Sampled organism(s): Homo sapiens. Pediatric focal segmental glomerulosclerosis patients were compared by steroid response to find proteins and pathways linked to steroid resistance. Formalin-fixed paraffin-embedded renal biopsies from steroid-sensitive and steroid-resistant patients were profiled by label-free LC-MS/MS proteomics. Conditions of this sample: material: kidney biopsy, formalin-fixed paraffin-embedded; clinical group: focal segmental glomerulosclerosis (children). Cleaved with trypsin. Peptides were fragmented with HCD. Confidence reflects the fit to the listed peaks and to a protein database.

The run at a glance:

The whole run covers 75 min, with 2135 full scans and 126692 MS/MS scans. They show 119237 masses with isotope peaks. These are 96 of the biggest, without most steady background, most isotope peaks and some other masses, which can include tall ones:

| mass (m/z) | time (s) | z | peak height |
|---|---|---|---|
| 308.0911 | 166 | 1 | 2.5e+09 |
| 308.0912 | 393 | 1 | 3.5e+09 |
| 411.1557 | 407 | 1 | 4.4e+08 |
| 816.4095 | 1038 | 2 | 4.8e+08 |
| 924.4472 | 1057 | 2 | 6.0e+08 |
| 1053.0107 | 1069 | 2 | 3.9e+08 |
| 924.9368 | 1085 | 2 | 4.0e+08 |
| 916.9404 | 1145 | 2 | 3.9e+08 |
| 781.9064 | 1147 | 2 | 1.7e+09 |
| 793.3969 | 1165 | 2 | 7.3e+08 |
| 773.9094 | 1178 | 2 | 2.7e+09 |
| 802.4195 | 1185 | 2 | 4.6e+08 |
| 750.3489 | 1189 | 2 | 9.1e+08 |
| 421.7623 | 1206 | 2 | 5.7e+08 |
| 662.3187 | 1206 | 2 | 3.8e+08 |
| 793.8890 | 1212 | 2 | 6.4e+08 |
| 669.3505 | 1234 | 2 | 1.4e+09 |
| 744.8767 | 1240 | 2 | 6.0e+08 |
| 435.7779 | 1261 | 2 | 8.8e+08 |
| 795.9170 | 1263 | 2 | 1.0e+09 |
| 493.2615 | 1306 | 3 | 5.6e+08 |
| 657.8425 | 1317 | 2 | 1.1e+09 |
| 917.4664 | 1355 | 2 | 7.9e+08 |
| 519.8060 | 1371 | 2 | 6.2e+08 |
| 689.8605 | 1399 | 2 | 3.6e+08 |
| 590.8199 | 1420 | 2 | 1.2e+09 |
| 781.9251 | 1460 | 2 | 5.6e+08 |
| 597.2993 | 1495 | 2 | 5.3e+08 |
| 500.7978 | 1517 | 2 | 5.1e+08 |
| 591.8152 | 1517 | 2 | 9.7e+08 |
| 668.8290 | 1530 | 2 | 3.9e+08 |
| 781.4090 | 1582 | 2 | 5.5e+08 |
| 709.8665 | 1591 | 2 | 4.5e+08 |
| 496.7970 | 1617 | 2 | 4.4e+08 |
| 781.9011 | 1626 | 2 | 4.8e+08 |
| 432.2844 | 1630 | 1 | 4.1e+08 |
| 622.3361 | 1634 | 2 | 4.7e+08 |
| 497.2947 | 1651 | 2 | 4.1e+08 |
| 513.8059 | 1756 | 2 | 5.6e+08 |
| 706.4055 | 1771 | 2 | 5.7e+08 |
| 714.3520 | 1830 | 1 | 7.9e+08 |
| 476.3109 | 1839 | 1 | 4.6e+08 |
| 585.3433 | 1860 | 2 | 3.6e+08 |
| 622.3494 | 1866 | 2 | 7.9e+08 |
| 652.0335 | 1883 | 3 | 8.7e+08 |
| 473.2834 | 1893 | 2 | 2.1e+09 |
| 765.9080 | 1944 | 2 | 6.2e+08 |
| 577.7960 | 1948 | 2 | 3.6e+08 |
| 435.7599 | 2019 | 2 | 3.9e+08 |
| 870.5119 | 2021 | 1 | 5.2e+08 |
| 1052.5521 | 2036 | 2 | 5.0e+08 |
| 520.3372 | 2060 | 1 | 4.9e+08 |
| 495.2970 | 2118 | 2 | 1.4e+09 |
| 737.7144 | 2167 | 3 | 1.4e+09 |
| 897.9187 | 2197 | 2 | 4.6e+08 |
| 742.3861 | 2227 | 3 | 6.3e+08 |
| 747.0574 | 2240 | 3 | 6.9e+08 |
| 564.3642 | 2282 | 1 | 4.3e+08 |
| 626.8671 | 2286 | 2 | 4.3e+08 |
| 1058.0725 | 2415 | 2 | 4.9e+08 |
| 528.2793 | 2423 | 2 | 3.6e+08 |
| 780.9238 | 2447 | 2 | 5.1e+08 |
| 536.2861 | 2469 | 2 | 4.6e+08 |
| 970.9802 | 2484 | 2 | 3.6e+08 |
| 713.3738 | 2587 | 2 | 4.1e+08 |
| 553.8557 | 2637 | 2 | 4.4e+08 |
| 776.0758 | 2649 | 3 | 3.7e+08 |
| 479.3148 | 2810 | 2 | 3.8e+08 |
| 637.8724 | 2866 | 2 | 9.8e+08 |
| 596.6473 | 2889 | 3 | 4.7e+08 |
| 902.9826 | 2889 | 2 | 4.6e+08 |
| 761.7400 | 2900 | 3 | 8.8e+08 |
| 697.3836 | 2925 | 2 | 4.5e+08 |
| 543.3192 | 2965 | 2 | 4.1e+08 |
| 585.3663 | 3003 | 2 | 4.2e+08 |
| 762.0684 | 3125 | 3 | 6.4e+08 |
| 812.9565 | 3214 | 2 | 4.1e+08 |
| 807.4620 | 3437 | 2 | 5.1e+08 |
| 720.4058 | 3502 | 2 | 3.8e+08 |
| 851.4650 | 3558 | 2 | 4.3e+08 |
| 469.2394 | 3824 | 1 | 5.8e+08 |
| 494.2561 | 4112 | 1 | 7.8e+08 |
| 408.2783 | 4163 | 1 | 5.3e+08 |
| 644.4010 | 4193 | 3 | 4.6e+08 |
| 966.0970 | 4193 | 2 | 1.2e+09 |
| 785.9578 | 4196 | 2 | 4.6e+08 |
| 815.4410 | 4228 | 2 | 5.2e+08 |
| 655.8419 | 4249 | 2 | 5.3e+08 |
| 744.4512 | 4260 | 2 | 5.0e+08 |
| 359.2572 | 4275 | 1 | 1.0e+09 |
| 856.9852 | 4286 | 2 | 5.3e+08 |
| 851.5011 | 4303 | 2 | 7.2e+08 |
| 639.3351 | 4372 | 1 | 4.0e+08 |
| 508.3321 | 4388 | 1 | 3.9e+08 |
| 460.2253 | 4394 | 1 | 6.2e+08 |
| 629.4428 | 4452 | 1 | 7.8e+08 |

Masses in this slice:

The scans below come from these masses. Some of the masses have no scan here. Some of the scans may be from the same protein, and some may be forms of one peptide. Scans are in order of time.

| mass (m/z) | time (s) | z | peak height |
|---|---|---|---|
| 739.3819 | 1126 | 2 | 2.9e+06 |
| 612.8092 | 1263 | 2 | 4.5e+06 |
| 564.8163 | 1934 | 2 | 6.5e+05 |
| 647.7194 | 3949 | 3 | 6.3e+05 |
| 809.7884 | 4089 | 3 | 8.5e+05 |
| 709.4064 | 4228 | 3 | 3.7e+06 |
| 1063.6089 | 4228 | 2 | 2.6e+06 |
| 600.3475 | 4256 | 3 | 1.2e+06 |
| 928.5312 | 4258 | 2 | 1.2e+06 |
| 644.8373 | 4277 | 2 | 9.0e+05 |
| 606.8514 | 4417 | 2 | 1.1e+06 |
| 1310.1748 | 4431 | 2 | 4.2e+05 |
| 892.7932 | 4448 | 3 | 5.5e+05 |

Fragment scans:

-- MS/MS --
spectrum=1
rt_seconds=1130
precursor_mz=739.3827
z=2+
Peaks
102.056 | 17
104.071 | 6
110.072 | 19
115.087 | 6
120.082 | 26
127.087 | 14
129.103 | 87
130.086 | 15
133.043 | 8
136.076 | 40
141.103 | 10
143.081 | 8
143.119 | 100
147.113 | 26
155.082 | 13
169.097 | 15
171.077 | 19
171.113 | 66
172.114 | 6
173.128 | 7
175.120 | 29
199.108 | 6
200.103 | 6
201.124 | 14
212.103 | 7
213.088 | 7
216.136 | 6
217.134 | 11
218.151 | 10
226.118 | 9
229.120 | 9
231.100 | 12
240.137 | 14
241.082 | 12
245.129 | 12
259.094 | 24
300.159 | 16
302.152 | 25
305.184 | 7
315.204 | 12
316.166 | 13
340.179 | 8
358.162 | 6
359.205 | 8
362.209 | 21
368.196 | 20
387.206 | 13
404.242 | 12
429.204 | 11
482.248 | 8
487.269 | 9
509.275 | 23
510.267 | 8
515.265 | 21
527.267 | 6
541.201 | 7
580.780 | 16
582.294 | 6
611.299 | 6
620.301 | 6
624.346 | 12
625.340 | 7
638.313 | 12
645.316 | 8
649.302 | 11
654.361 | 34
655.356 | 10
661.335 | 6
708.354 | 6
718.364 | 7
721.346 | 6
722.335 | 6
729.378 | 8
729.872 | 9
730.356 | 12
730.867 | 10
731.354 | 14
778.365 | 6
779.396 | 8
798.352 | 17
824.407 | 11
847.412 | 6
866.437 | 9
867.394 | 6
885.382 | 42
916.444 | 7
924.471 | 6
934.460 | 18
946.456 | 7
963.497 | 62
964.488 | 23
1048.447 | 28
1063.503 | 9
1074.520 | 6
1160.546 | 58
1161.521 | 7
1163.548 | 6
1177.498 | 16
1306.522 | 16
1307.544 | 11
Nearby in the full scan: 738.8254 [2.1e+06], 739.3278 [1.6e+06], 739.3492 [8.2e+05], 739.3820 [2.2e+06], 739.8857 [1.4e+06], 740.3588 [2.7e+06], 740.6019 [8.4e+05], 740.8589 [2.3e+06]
Peak assignments: [(147.11, "y1 +K"), (218.15, "y2 +A"), (315.20, "y3 +P"), (654.36, "y6 +PNQ"), (866.44, "y8 +PD"), (963.50, "y9 +P"), (482.25, "y9^2"), (245.13, "b2 +FP"), (316.17, "b3 +A"), (387.21, "b4 +A"), (515.27, "b5 +Q"), (824.41, "b8 +PPD"), (1163.55, "b11 +PNQ"), (129.10, "y1-18"), (130.09, "y1-17"), (201.12, "y2-17"), (946.46, "y9-17"), (1074.52, "y10-17"), (217.13, "a2"), (487.27, "a5"), (730.87, "prec-17^2"), (240.14, "internal PAA"), (368.20, "internal PAAQ"), (120.08, "Imm-F")]
Peptide: FPAAQPPDPNQPAK (almost certain)

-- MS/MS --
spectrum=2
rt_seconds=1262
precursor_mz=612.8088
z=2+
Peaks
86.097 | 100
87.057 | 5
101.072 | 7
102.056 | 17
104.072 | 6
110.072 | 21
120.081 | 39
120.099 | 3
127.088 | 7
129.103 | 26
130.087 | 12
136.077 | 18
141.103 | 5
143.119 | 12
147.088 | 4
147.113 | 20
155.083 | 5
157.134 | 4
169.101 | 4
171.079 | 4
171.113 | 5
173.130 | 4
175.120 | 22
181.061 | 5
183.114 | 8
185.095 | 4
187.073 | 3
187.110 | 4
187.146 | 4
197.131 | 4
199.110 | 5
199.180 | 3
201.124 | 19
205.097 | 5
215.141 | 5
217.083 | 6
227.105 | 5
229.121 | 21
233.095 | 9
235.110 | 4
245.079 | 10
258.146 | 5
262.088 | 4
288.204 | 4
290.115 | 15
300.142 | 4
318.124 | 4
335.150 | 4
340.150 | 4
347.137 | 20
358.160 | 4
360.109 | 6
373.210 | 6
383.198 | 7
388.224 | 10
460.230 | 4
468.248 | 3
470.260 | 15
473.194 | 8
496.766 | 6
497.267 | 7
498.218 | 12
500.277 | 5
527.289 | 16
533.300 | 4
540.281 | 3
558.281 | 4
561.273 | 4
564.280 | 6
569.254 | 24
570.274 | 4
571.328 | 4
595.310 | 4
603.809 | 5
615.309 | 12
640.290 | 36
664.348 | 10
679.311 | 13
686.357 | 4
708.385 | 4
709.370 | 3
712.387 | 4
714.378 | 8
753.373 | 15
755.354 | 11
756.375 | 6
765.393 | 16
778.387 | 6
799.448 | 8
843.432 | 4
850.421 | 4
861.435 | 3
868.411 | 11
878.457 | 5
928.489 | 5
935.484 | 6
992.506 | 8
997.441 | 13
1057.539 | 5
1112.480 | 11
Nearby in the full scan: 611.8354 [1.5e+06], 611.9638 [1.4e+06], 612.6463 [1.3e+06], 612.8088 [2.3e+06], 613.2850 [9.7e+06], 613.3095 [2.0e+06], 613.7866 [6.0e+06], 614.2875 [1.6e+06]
Peak assignments: [(147.11, "y1 +K"), (373.21, "y3 +PE"), (470.26, "y4 +P"), (527.29, "y5 +G"), (664.35, "y6 +H"), (765.39, "y7 +T"), (383.20, "y7^2"), (878.46, "y8 +I"), (935.48, "y9 +G"), (468.25, "y9^2"), (992.51, "y10 +G"), (496.77, "y10^2"), (233.10, "b2 +[Formyl]-GF"), (290.12, "b3 +G"), (347.14, "b4 +G"), (460.23, "b5 +I"), (561.27, "b6 +T"), (755.35, "b8 +HG"), (129.10, "y1-18"), (130.09, "y1-17"), (258.15, "y2-18"), (861.44, "y8-17"), (205.10, "a2"), (603.81, "prec-18^2"), (86.10, "Imm-L/I"), (102.06, "Imm-E"), (110.07, "Imm-H"), (120.08, "Imm-F"), (497.27, "y10^2 iso1")]
Peptide: [Formyl]-GFGGITHGPPEK (highly likely)

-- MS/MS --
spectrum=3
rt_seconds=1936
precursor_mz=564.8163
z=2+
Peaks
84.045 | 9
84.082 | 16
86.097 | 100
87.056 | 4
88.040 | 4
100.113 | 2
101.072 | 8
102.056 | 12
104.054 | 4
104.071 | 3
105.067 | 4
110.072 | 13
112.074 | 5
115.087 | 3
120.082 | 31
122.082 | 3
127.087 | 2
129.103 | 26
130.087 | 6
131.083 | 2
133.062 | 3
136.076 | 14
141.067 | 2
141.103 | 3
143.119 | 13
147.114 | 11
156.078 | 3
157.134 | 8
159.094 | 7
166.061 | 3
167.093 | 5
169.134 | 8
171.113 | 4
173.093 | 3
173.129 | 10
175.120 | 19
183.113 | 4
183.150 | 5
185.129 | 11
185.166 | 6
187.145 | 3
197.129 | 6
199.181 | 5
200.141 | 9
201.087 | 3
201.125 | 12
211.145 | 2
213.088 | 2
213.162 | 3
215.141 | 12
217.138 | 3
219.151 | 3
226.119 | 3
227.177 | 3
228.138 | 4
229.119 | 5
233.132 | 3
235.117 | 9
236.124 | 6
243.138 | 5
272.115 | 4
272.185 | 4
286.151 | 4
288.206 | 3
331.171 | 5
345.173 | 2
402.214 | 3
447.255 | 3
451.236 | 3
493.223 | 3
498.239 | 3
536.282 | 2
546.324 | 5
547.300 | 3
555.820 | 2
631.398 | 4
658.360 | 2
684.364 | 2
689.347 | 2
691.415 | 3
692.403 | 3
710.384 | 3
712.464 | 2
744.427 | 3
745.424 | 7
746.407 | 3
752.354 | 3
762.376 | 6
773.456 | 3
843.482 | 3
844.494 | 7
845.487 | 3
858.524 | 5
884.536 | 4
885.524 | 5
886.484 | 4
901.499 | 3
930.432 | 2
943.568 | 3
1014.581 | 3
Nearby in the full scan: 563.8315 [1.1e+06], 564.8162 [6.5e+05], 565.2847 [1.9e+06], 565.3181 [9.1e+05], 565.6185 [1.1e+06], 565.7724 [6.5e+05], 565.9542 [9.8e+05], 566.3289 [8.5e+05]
Peak assignments: none
Peptide: unassigned

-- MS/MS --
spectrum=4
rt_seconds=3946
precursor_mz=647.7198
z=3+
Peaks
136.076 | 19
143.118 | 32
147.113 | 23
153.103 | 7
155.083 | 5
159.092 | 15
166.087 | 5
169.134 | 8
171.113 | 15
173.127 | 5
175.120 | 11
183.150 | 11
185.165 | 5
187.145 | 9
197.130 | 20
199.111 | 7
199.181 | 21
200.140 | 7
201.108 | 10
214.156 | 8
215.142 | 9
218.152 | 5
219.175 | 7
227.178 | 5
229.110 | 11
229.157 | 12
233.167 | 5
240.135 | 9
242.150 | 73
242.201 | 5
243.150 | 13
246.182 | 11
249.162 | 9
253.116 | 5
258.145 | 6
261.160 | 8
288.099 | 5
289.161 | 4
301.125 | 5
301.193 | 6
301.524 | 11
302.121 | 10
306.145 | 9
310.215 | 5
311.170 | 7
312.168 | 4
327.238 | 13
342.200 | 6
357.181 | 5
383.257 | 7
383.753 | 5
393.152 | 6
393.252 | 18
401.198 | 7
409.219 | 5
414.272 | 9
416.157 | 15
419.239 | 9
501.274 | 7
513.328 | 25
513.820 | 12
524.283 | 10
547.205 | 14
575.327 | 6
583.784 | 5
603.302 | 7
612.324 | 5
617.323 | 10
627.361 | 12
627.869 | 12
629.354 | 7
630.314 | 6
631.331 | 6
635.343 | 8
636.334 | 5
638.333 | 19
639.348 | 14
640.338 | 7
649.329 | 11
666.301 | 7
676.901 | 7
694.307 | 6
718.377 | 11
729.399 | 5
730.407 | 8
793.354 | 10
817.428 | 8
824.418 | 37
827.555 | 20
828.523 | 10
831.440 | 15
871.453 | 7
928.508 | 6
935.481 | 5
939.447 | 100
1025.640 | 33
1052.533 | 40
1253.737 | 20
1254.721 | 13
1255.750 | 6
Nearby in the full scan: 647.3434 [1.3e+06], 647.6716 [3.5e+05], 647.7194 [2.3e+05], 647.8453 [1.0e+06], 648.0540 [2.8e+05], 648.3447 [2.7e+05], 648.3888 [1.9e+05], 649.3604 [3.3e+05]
Peak assignments: [(147.11, "y1 +K"), (414.27, "y8^2"), (1025.64, "y10 +PT"), (513.33, "y10^2"), (1253.74, "y12 +PM"), (627.36, "y12^2"), (676.90, "y13^2 +V"), (171.11, "b2 +GI"), (258.15, "b3 +S"), (153.10, "b2-18"), (240.14, "b3-18"), (311.17, "b4-18"), (143.12, "a2")]
Peptide: GISAFLVPMPTPGLTLGK[Methyl]K (less likely)

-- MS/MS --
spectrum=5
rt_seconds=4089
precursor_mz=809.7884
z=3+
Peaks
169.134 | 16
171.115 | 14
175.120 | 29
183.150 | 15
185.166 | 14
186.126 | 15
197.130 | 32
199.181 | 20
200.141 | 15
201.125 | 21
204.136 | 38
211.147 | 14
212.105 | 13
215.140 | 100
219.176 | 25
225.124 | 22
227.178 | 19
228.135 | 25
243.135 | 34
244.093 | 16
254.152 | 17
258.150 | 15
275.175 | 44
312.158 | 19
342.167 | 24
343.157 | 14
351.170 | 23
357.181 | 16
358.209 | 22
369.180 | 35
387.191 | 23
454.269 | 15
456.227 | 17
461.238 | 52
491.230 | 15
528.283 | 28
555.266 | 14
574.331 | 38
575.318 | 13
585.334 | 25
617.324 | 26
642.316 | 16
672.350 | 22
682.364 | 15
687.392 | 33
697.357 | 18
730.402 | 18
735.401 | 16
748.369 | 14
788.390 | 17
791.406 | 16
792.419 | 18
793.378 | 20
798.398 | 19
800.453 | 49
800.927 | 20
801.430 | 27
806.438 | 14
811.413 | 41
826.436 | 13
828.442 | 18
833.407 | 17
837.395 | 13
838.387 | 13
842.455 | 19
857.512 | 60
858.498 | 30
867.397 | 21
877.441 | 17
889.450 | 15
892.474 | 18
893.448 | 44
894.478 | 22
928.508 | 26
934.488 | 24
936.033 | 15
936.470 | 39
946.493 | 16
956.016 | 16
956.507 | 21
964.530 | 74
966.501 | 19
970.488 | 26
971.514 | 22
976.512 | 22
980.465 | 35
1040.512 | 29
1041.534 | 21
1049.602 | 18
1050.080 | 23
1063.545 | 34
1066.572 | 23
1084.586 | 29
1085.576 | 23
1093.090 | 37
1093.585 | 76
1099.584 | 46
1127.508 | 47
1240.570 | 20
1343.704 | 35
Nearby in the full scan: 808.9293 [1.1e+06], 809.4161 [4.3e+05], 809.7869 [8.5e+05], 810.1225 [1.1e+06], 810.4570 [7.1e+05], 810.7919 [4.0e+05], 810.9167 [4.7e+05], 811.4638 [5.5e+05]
Peak assignments: [(204.14, "y2 +GK"), (275.18, "y3 +A"), (461.24, "y5 +GE"), (687.39, "y7 +LL"), (857.51, "y9 +GL"), (800.45, "y16^2"), (936.03, "y19^2 +SAL"), (964.53, "y20^2 +G"), (1049.60, "y22^2 +GL"), (1093.09, "y23^2 +S"), (243.14, "b2 +EL"), (387.19, "b4 +SG"), (828.44, "b9"), (1084.59, "b11 +K[Methyl]N"), (186.13, "y2-18"), (258.15, "y3-17"), (956.02, "y20-17^2"), (225.12, "b2-18"), (312.16, "b3-18"), (369.18, "b4-18"), (697.36, "b8-18"), (1066.57, "b11-18"), (215.14, "a2"), (228.14, "internal GLG"), (1093.59, "y23^2 iso1")]
Peptide: ELSGLGSALK[Methyl]NPFGNAGLLLGEAGK (more likely than not)

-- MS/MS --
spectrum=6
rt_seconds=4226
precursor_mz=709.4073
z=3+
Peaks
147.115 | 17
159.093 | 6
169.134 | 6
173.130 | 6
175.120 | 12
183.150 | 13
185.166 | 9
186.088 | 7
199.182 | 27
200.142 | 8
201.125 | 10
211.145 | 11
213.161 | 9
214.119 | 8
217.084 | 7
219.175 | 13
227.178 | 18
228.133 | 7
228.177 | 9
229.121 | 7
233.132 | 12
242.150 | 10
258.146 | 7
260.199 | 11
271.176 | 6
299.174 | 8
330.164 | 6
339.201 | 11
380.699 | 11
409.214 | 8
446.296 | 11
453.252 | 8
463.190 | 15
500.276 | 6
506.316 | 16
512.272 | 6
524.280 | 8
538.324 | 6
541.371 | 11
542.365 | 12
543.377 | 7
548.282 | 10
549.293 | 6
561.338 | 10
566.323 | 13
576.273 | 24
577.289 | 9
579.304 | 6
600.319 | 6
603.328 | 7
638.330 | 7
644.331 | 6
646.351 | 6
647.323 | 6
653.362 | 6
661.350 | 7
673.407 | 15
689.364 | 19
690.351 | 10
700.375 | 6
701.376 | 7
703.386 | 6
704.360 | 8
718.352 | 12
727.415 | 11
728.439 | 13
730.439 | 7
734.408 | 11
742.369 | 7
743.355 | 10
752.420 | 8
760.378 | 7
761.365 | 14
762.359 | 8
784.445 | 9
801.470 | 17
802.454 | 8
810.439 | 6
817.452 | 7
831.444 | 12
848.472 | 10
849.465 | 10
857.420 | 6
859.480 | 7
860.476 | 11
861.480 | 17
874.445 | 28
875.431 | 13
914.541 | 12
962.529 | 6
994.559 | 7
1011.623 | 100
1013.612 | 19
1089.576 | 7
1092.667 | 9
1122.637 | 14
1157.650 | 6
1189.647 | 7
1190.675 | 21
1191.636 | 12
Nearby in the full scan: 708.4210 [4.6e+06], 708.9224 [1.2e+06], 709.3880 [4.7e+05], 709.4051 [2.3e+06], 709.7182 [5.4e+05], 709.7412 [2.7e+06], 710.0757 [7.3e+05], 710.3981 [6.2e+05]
Peak assignments: [(147.12, "y1 +K"), (260.20, "y2 +L"), (446.30, "y4 +SV"), (801.47, "y7 +QNL"), (1011.62, "y9 +PL"), (506.32, "y9^2"), (463.19, "b4"), (576.27, "b5 +L"), (689.36, "b6 +I"), (760.38, "b7 +A"), (874.45, "b9 +GG"), (541.37, "y5-18"), (542.37, "y5-17"), (784.45, "y7-17"), (1122.64, "y10-17"), (561.34, "y10-18^2"), (512.27, "b5-64"), (742.37, "b7-18"), (810.44, "b9-64"), (233.13, "a2"), (703.39, "prec-18^3"), (186.09, "internal AGG"), (242.15, "internal IAG"), (299.17, "internal GIQ"), (453.25, "internal PLQN"), (653.36, "internal PLQNLS")]
Peptide: M[Oxidation]ISDLIAGGIQPLQNLSVLK (almost certain)

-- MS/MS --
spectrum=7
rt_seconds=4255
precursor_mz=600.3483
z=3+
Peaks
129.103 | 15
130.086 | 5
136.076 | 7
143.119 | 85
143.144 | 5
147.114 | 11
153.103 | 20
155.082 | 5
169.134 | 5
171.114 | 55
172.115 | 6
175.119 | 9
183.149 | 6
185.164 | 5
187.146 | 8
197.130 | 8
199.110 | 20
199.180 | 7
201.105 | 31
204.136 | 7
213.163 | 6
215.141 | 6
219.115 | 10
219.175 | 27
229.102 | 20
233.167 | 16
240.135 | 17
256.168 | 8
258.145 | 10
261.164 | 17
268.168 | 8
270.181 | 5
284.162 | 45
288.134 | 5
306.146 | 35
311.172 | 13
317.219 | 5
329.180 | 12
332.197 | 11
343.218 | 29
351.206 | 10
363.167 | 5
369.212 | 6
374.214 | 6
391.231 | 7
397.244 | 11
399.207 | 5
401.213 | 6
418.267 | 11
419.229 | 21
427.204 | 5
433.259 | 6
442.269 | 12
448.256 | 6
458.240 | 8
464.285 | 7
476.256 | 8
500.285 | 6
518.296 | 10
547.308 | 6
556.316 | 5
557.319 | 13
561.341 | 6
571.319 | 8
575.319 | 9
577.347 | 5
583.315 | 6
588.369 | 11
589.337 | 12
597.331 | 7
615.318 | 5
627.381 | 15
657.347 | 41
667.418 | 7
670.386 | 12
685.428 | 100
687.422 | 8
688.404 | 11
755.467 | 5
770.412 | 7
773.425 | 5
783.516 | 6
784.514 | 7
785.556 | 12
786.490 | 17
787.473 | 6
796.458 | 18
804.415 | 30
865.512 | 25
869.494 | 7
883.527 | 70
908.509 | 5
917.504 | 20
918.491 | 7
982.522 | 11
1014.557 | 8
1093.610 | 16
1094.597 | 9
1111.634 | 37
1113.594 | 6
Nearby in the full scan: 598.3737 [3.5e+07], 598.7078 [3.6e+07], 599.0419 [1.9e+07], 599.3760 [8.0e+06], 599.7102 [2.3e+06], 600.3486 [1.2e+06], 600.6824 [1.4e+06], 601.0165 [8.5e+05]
Peak assignments: [(147.11, "y1 +K"), (204.14, "y2 +G"), (317.22, "y3 +L"), (418.27, "y4 +T"), (588.37, "y6 +GL"), (685.43, "y7 +P"), (343.22, "y7^2"), (883.53, "y9 +PT"), (442.27, "y9^2"), (1014.56, "y10 +M"), (1111.63, "y11 +P"), (556.32, "y11^2"), (171.11, "b2 +GI"), (258.15, "b3 +S"), (329.18, "b4 +A"), (476.26, "b5 +F"), (589.34, "b6 +L"), (688.40, "b7 +V"), (129.10, "y1-18"), (130.09, "y1-17"), (667.42, "y7-18"), (865.51, "y9-18"), (433.26, "y9-18^2"), (1093.61, "y11-18"), (1094.60, "y11-17"), (547.31, "y11-18^2"), (597.33, "y12-17^2"), (153.10, "b2-18"), (240.14, "b3-18"), (311.17, "b4-18"), (458.24, "b5-18"), (571.32, "b6-18"), (670.39, "b7-18"), (143.12, "a2"), (448.26, "a5"), (561.34, "a6"), (155.08, "internal PG"), (169.13, "internal VP-28"), (185.16, "internal LV-28"), (187.15, "internal LT-28"), (197.13, "internal VP"), (199.11, "internal PT"), (201.11, "internal PM-28"), (213.16, "internal LV"), (215.14, "internal LT"), (219.12, "internal AF"), (229.10, "internal PM"), (268.17, "internal PGL"), (288.13, "internal SAF-18"), (306.15, "internal SAF"), (332.20, "internal AFL"), (369.21, "internal TPGL"), (419.23, "internal ISAF"), (427.20, "internal PMPT"), (172.12, "b2 iso1")]
Peptide: GISAFLVPMPTPGLTLGK (almost certain)

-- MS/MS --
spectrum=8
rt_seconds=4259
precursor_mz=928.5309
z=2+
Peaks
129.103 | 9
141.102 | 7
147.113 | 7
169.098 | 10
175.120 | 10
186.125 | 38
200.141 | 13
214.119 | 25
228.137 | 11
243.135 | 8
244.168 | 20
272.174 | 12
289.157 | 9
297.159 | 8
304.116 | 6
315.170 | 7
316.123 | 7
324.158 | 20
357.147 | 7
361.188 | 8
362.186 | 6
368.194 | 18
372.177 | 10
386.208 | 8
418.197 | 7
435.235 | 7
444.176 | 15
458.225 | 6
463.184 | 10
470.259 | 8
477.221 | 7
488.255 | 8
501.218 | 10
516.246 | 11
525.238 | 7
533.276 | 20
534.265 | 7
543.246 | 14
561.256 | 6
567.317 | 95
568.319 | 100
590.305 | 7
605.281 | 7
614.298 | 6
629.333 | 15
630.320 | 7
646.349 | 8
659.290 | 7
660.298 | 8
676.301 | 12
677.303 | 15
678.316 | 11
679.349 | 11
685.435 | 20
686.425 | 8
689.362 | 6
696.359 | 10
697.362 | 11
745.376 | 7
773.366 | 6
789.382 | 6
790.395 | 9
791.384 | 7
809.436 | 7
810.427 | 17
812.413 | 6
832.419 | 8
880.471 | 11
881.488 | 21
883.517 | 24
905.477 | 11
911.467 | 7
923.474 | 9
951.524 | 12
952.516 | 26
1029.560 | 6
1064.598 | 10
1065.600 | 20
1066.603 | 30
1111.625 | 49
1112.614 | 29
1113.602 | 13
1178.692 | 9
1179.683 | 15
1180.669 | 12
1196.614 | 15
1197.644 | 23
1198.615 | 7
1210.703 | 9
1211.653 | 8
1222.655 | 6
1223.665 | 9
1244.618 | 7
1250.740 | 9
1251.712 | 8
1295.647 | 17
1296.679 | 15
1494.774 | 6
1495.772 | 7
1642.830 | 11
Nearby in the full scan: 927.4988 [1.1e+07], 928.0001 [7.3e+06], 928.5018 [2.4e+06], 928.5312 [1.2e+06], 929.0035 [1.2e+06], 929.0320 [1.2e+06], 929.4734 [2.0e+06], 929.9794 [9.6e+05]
Peak assignments: [(147.11, "y1 +K"), (685.44, "y7"), (883.52, "y9 +PT"), (1111.63, "y11 +PM"), (1210.70, "y12 +V"), (228.14, "b2 +[Carbamidomethyl]-GI"), (315.17, "b3 +S"), (386.21, "b4 +A"), (533.28, "b5 +F"), (646.35, "b6 +L"), (129.10, "y1-18"), (186.13, "y2-18"), (297.16, "b3-18"), (368.19, "b4-18"), (200.14, "a2")]
Peptide: [Carbamidomethyl]-GISAFLVPMPTPGLTLGK (less likely)

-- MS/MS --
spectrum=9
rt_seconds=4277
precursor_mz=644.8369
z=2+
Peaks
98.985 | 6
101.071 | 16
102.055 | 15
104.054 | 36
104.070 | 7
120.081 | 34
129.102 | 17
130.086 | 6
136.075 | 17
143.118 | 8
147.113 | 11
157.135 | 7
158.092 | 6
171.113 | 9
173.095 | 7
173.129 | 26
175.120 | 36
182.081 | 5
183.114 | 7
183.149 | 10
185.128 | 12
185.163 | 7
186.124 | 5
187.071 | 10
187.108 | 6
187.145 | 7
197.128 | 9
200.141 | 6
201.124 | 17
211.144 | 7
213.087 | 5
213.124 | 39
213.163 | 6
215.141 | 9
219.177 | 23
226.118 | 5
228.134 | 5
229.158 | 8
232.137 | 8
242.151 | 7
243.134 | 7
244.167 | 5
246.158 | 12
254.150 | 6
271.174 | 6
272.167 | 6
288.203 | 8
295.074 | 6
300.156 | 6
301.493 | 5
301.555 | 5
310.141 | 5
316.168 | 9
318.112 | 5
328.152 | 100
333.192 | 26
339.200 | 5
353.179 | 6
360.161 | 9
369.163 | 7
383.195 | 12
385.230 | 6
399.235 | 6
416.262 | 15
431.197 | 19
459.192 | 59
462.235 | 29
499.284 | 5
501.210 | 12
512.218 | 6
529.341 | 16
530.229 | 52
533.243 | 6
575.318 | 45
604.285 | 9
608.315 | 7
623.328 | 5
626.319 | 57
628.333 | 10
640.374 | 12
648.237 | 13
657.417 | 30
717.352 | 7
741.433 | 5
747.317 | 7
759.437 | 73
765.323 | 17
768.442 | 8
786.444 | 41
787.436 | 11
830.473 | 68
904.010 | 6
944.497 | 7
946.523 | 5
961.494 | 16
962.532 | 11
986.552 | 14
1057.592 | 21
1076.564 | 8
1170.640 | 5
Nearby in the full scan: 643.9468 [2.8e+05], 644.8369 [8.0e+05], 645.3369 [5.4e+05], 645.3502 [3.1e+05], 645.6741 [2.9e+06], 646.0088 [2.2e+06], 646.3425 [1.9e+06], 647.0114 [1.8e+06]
Peak assignments: [(175.12, "y1 +R"), (246.16, "y2 +A"), (333.19, "y3 +S"), (462.24, "y4 +E"), (575.32, "y5 +L"), (759.44, "y7 +LA"), (830.47, "y8 +A"), (213.12, "b2 +[Formyl]-LA"), (328.15, "b3 +D"), (459.19, "b4 +M"), (530.23, "b5 +A"), (158.09, "y1-17"), (628.33, "y6-18"), (741.43, "y7-18"), (944.50, "y9-17"), (310.14, "b3-18"), (512.22, "b5-18"), (185.13, "a2"), (300.16, "a3"), (431.20, "a4"), (187.07, "internal AD"), (215.14, "internal LE-28"), (243.13, "internal LE"), (316.17, "internal MAL"), (318.11, "internal ADM"), (102.06, "Imm-E"), (104.05, "Imm-M")]
Peptide: [Formyl]-LADMALALESAR (highly likely)

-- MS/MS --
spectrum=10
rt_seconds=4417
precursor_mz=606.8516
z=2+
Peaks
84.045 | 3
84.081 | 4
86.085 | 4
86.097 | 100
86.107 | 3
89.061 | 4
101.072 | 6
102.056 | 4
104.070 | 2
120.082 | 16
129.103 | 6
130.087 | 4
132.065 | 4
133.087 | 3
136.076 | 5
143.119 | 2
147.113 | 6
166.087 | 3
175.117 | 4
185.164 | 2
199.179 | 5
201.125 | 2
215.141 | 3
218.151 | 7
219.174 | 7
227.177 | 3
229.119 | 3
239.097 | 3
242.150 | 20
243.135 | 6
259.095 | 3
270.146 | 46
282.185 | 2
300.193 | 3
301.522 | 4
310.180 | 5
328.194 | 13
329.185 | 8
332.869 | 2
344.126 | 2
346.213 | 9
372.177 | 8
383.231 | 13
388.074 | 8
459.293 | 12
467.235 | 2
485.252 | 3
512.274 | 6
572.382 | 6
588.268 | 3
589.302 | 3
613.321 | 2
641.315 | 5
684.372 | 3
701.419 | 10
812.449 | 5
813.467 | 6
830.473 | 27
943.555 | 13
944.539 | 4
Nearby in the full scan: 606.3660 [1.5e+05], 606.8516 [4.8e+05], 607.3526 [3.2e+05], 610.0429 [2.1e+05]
Peak assignments: [(147.11, "y1 +K"), (218.15, "y2 +A"), (346.21, "y3 +Q"), (459.29, "y4 +L"), (572.38, "y5 +L"), (701.42, "y6 +E"), (830.47, "y7 +E"), (943.56, "y8 +I"), (270.15, "b3 +[Formyl]-GAL"), (383.23, "b4 +I"), (512.27, "b5 +E"), (641.32, "b6 +E"), (129.10, "y1-18"), (130.09, "y1-17"), (201.13, "y2-17"), (329.19, "y3-17"), (812.45, "y7-18"), (242.15, "a3"), (613.32, "a6"), (215.14, "internal IE-28"), (227.18, "internal LI"), (243.14, "internal IE"), (259.10, "internal EE"), (372.18, "internal IEE"), (84.05, "Imm-E-18"), (84.08, "Imm-K-17"), (86.10, "Imm-L/I"), (101.07, "Imm-Q"), (102.06, "Imm-E")]
Peptide: [Formyl]-GALIEELLQAK (highly likely)

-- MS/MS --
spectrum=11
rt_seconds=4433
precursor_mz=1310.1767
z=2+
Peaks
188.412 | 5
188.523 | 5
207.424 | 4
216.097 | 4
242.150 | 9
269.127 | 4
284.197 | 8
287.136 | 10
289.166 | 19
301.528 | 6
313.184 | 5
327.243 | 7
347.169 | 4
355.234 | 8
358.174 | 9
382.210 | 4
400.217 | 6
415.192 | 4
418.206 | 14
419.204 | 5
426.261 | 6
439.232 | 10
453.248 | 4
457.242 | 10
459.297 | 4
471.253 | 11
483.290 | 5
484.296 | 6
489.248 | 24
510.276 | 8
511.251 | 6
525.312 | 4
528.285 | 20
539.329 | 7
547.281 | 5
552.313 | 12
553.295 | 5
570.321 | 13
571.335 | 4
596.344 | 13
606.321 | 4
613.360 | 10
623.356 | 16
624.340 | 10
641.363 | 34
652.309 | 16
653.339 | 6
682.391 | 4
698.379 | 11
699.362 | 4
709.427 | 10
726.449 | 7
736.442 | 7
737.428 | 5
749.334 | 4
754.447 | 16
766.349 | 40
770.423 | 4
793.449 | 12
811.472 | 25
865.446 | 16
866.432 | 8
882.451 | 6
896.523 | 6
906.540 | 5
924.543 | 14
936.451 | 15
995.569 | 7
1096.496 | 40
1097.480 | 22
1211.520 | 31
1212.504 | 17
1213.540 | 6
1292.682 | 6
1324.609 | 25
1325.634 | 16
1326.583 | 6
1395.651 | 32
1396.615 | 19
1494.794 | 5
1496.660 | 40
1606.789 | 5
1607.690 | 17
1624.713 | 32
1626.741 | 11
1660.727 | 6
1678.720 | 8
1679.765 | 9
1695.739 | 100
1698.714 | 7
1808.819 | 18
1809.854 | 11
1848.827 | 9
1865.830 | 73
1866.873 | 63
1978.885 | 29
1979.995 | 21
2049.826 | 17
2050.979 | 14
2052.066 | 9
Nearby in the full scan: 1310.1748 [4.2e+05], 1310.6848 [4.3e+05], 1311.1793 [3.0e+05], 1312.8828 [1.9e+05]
Peak assignments: [(289.17, "y2 +NR"), (418.21, "y3 +E"), (489.25, "y4 +A"), (652.31, "y5 +Y"), (766.35, "y6 +N"), (936.45, "y8 +AV"), (1096.50, "y9 +C[Carbamidomethyl]"), (1211.52, "y10 +D"), (1324.61, "y11 +L"), (1395.65, "y12 +A"), (1496.66, "y13 +T"), (1624.71, "y14 +Q"), (284.20, "b3 +IGI"), (355.23, "b4 +A"), (570.32, "b6 +SQ"), (641.36, "b7 +A"), (754.45, "b8 +L"), (811.47, "b9 +G"), (924.54, "b10 +I"), (995.57, "b11 +A"), (749.33, "y6-17"), (1607.69, "y14-17"), (1678.72, "y15-17"), (1848.83, "y17-17"), (552.31, "b6-18"), (553.30, "b6-17"), (623.36, "b7-18"), (624.34, "b7-17"), (736.44, "b8-18"), (737.43, "b8-17"), (793.45, "b9-18"), (906.54, "b10-18"), (726.45, "a8"), (216.10, "internal SQ"), (242.15, "internal GIA"), (269.13, "internal ASQ-18"), (287.14, "internal ASQ"), (358.17, "internal ASQA"), (400.22, "internal IASQ")]
Peptide: IGIASQALGIAQTALDC[Carbamidomethyl]AVNYAENR (almost certain)

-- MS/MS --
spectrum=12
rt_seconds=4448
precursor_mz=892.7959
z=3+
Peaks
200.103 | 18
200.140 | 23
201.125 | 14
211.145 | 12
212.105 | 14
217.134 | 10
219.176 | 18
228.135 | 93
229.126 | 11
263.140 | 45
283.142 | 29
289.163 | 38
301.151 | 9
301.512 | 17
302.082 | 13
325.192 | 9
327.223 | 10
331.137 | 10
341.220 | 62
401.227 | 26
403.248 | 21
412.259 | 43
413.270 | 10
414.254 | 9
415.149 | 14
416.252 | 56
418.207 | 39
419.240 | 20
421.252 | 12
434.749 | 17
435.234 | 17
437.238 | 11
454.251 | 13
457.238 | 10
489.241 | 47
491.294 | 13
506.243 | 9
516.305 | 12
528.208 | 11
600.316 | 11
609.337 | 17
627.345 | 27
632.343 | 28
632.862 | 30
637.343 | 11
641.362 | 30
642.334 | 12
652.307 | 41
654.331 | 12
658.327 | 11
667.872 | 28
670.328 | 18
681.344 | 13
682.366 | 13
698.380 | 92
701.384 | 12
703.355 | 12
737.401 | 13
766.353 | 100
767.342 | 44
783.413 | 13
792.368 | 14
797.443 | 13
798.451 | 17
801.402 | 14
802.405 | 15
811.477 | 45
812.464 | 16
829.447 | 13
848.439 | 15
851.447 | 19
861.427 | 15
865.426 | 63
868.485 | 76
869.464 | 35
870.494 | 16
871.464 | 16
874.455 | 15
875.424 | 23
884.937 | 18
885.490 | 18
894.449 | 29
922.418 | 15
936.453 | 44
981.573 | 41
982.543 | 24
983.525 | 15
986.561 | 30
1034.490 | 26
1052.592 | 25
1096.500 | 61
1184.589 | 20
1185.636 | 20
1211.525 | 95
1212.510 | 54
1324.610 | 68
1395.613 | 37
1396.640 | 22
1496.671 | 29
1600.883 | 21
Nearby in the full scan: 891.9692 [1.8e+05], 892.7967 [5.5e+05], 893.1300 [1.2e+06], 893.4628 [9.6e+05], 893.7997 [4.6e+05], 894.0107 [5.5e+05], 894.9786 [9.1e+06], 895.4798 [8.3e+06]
Compared with scan 11, the neutral mass is about 57.03 Da heavier. Recurring here: that scan's y4, y5, y6, y8, y9, y10, y11 and y13. Shifted by that mass: scan 11's b3 to 341.22, b4 to 412.26, b6 to 627.35, b7 to 698.38, b8 to 811.48.
Peak assignments: [(289.16, "y2 +NR"), (418.21, "y3 +E"), (489.24, "y4 +A"), (652.31, "y5 +Y"), (766.35, "y6 +N"), (865.43, "y7 +V"), (936.45, "y8 +A"), (1096.50, "y9 +C[Carbamidomethyl]"), (1211.53, "y10 +D"), (1324.61, "y11 +L"), (1395.61, "y12 +A"), (1496.67, "y13 +T"), (228.14, "b2 +[Carbamidomethyl]-IG"), (341.22, "b3 +I"), (412.26, "b4 +A"), (627.35, "b6 +SQ"), (698.38, "b7 +A"), (811.48, "b8 +L"), (868.49, "b9 +G"), (981.57, "b10 +I"), (1052.59, "b11 +A"), (609.34, "b6-18"), (681.34, "b7-17"), (851.45, "b9-17"), (200.14, "a2"), (200.10, "internal QA"), (283.14, "internal AQT-18"), (301.15, "internal AQT")]
Peptide: [Carbamidomethyl]-IGIASQALGIAQTALDC[Carbamidomethyl]AVNYAENR (more likely than not)

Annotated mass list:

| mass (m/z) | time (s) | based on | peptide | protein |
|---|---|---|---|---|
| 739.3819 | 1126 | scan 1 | FPAAQPPDPNQPAK | DMTN |
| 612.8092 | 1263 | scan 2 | [Formyl]-GFGGITHGPPEK | ACADVL |
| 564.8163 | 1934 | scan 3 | unlabelled | - |
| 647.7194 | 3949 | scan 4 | GISAFLVPMPTPGLTLGK[Methyl]K (only a guess) | ACADS, if the peptide is right |
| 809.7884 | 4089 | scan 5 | ELSGLGSALK[Methyl]NPFGNAGLLLGEAGK (uncertain) | ACADVL, if the peptide is right |
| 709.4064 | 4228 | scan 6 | M[Oxidation]ISDLIAGGIQPLQNLSVLK | GSTZ1 |
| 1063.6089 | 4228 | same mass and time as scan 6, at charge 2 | M[Oxidation]ISDLIAGGIQPLQNLSVLK | GSTZ1 |
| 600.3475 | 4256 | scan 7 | GISAFLVPMPTPGLTLGK | ACADS |
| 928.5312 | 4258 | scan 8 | [Carbamidomethyl]-GISAFLVPMPTPGLTLGK (only a guess) | ACADS, if the peptide is right |
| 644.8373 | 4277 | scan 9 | [Formyl]-LADMALALESAR | ACADS |
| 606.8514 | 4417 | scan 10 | [Formyl]-GALIEELLQAK | CGNL1 |
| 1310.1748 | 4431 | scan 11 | IGIASQALGIAQTALDC[Carbamidomethyl]AVNYAENR | ACADS |
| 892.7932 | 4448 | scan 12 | [Carbamidomethyl]-IGIASQALGIAQTALDC[Carbamidomethyl]AVNYAENR (uncertain) | ACADS, if the peptide is right |

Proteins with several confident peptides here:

- Scans 7, 9 and 11: 3 peptides of Short-chain specific acyl-CoA dehydrogenase, mitochondrial (ACADS, P16219). These scans cover residues 209-226, 273-297 and 314-325 of its 412 residues. Scans 4, 8 and 12 may belong here too.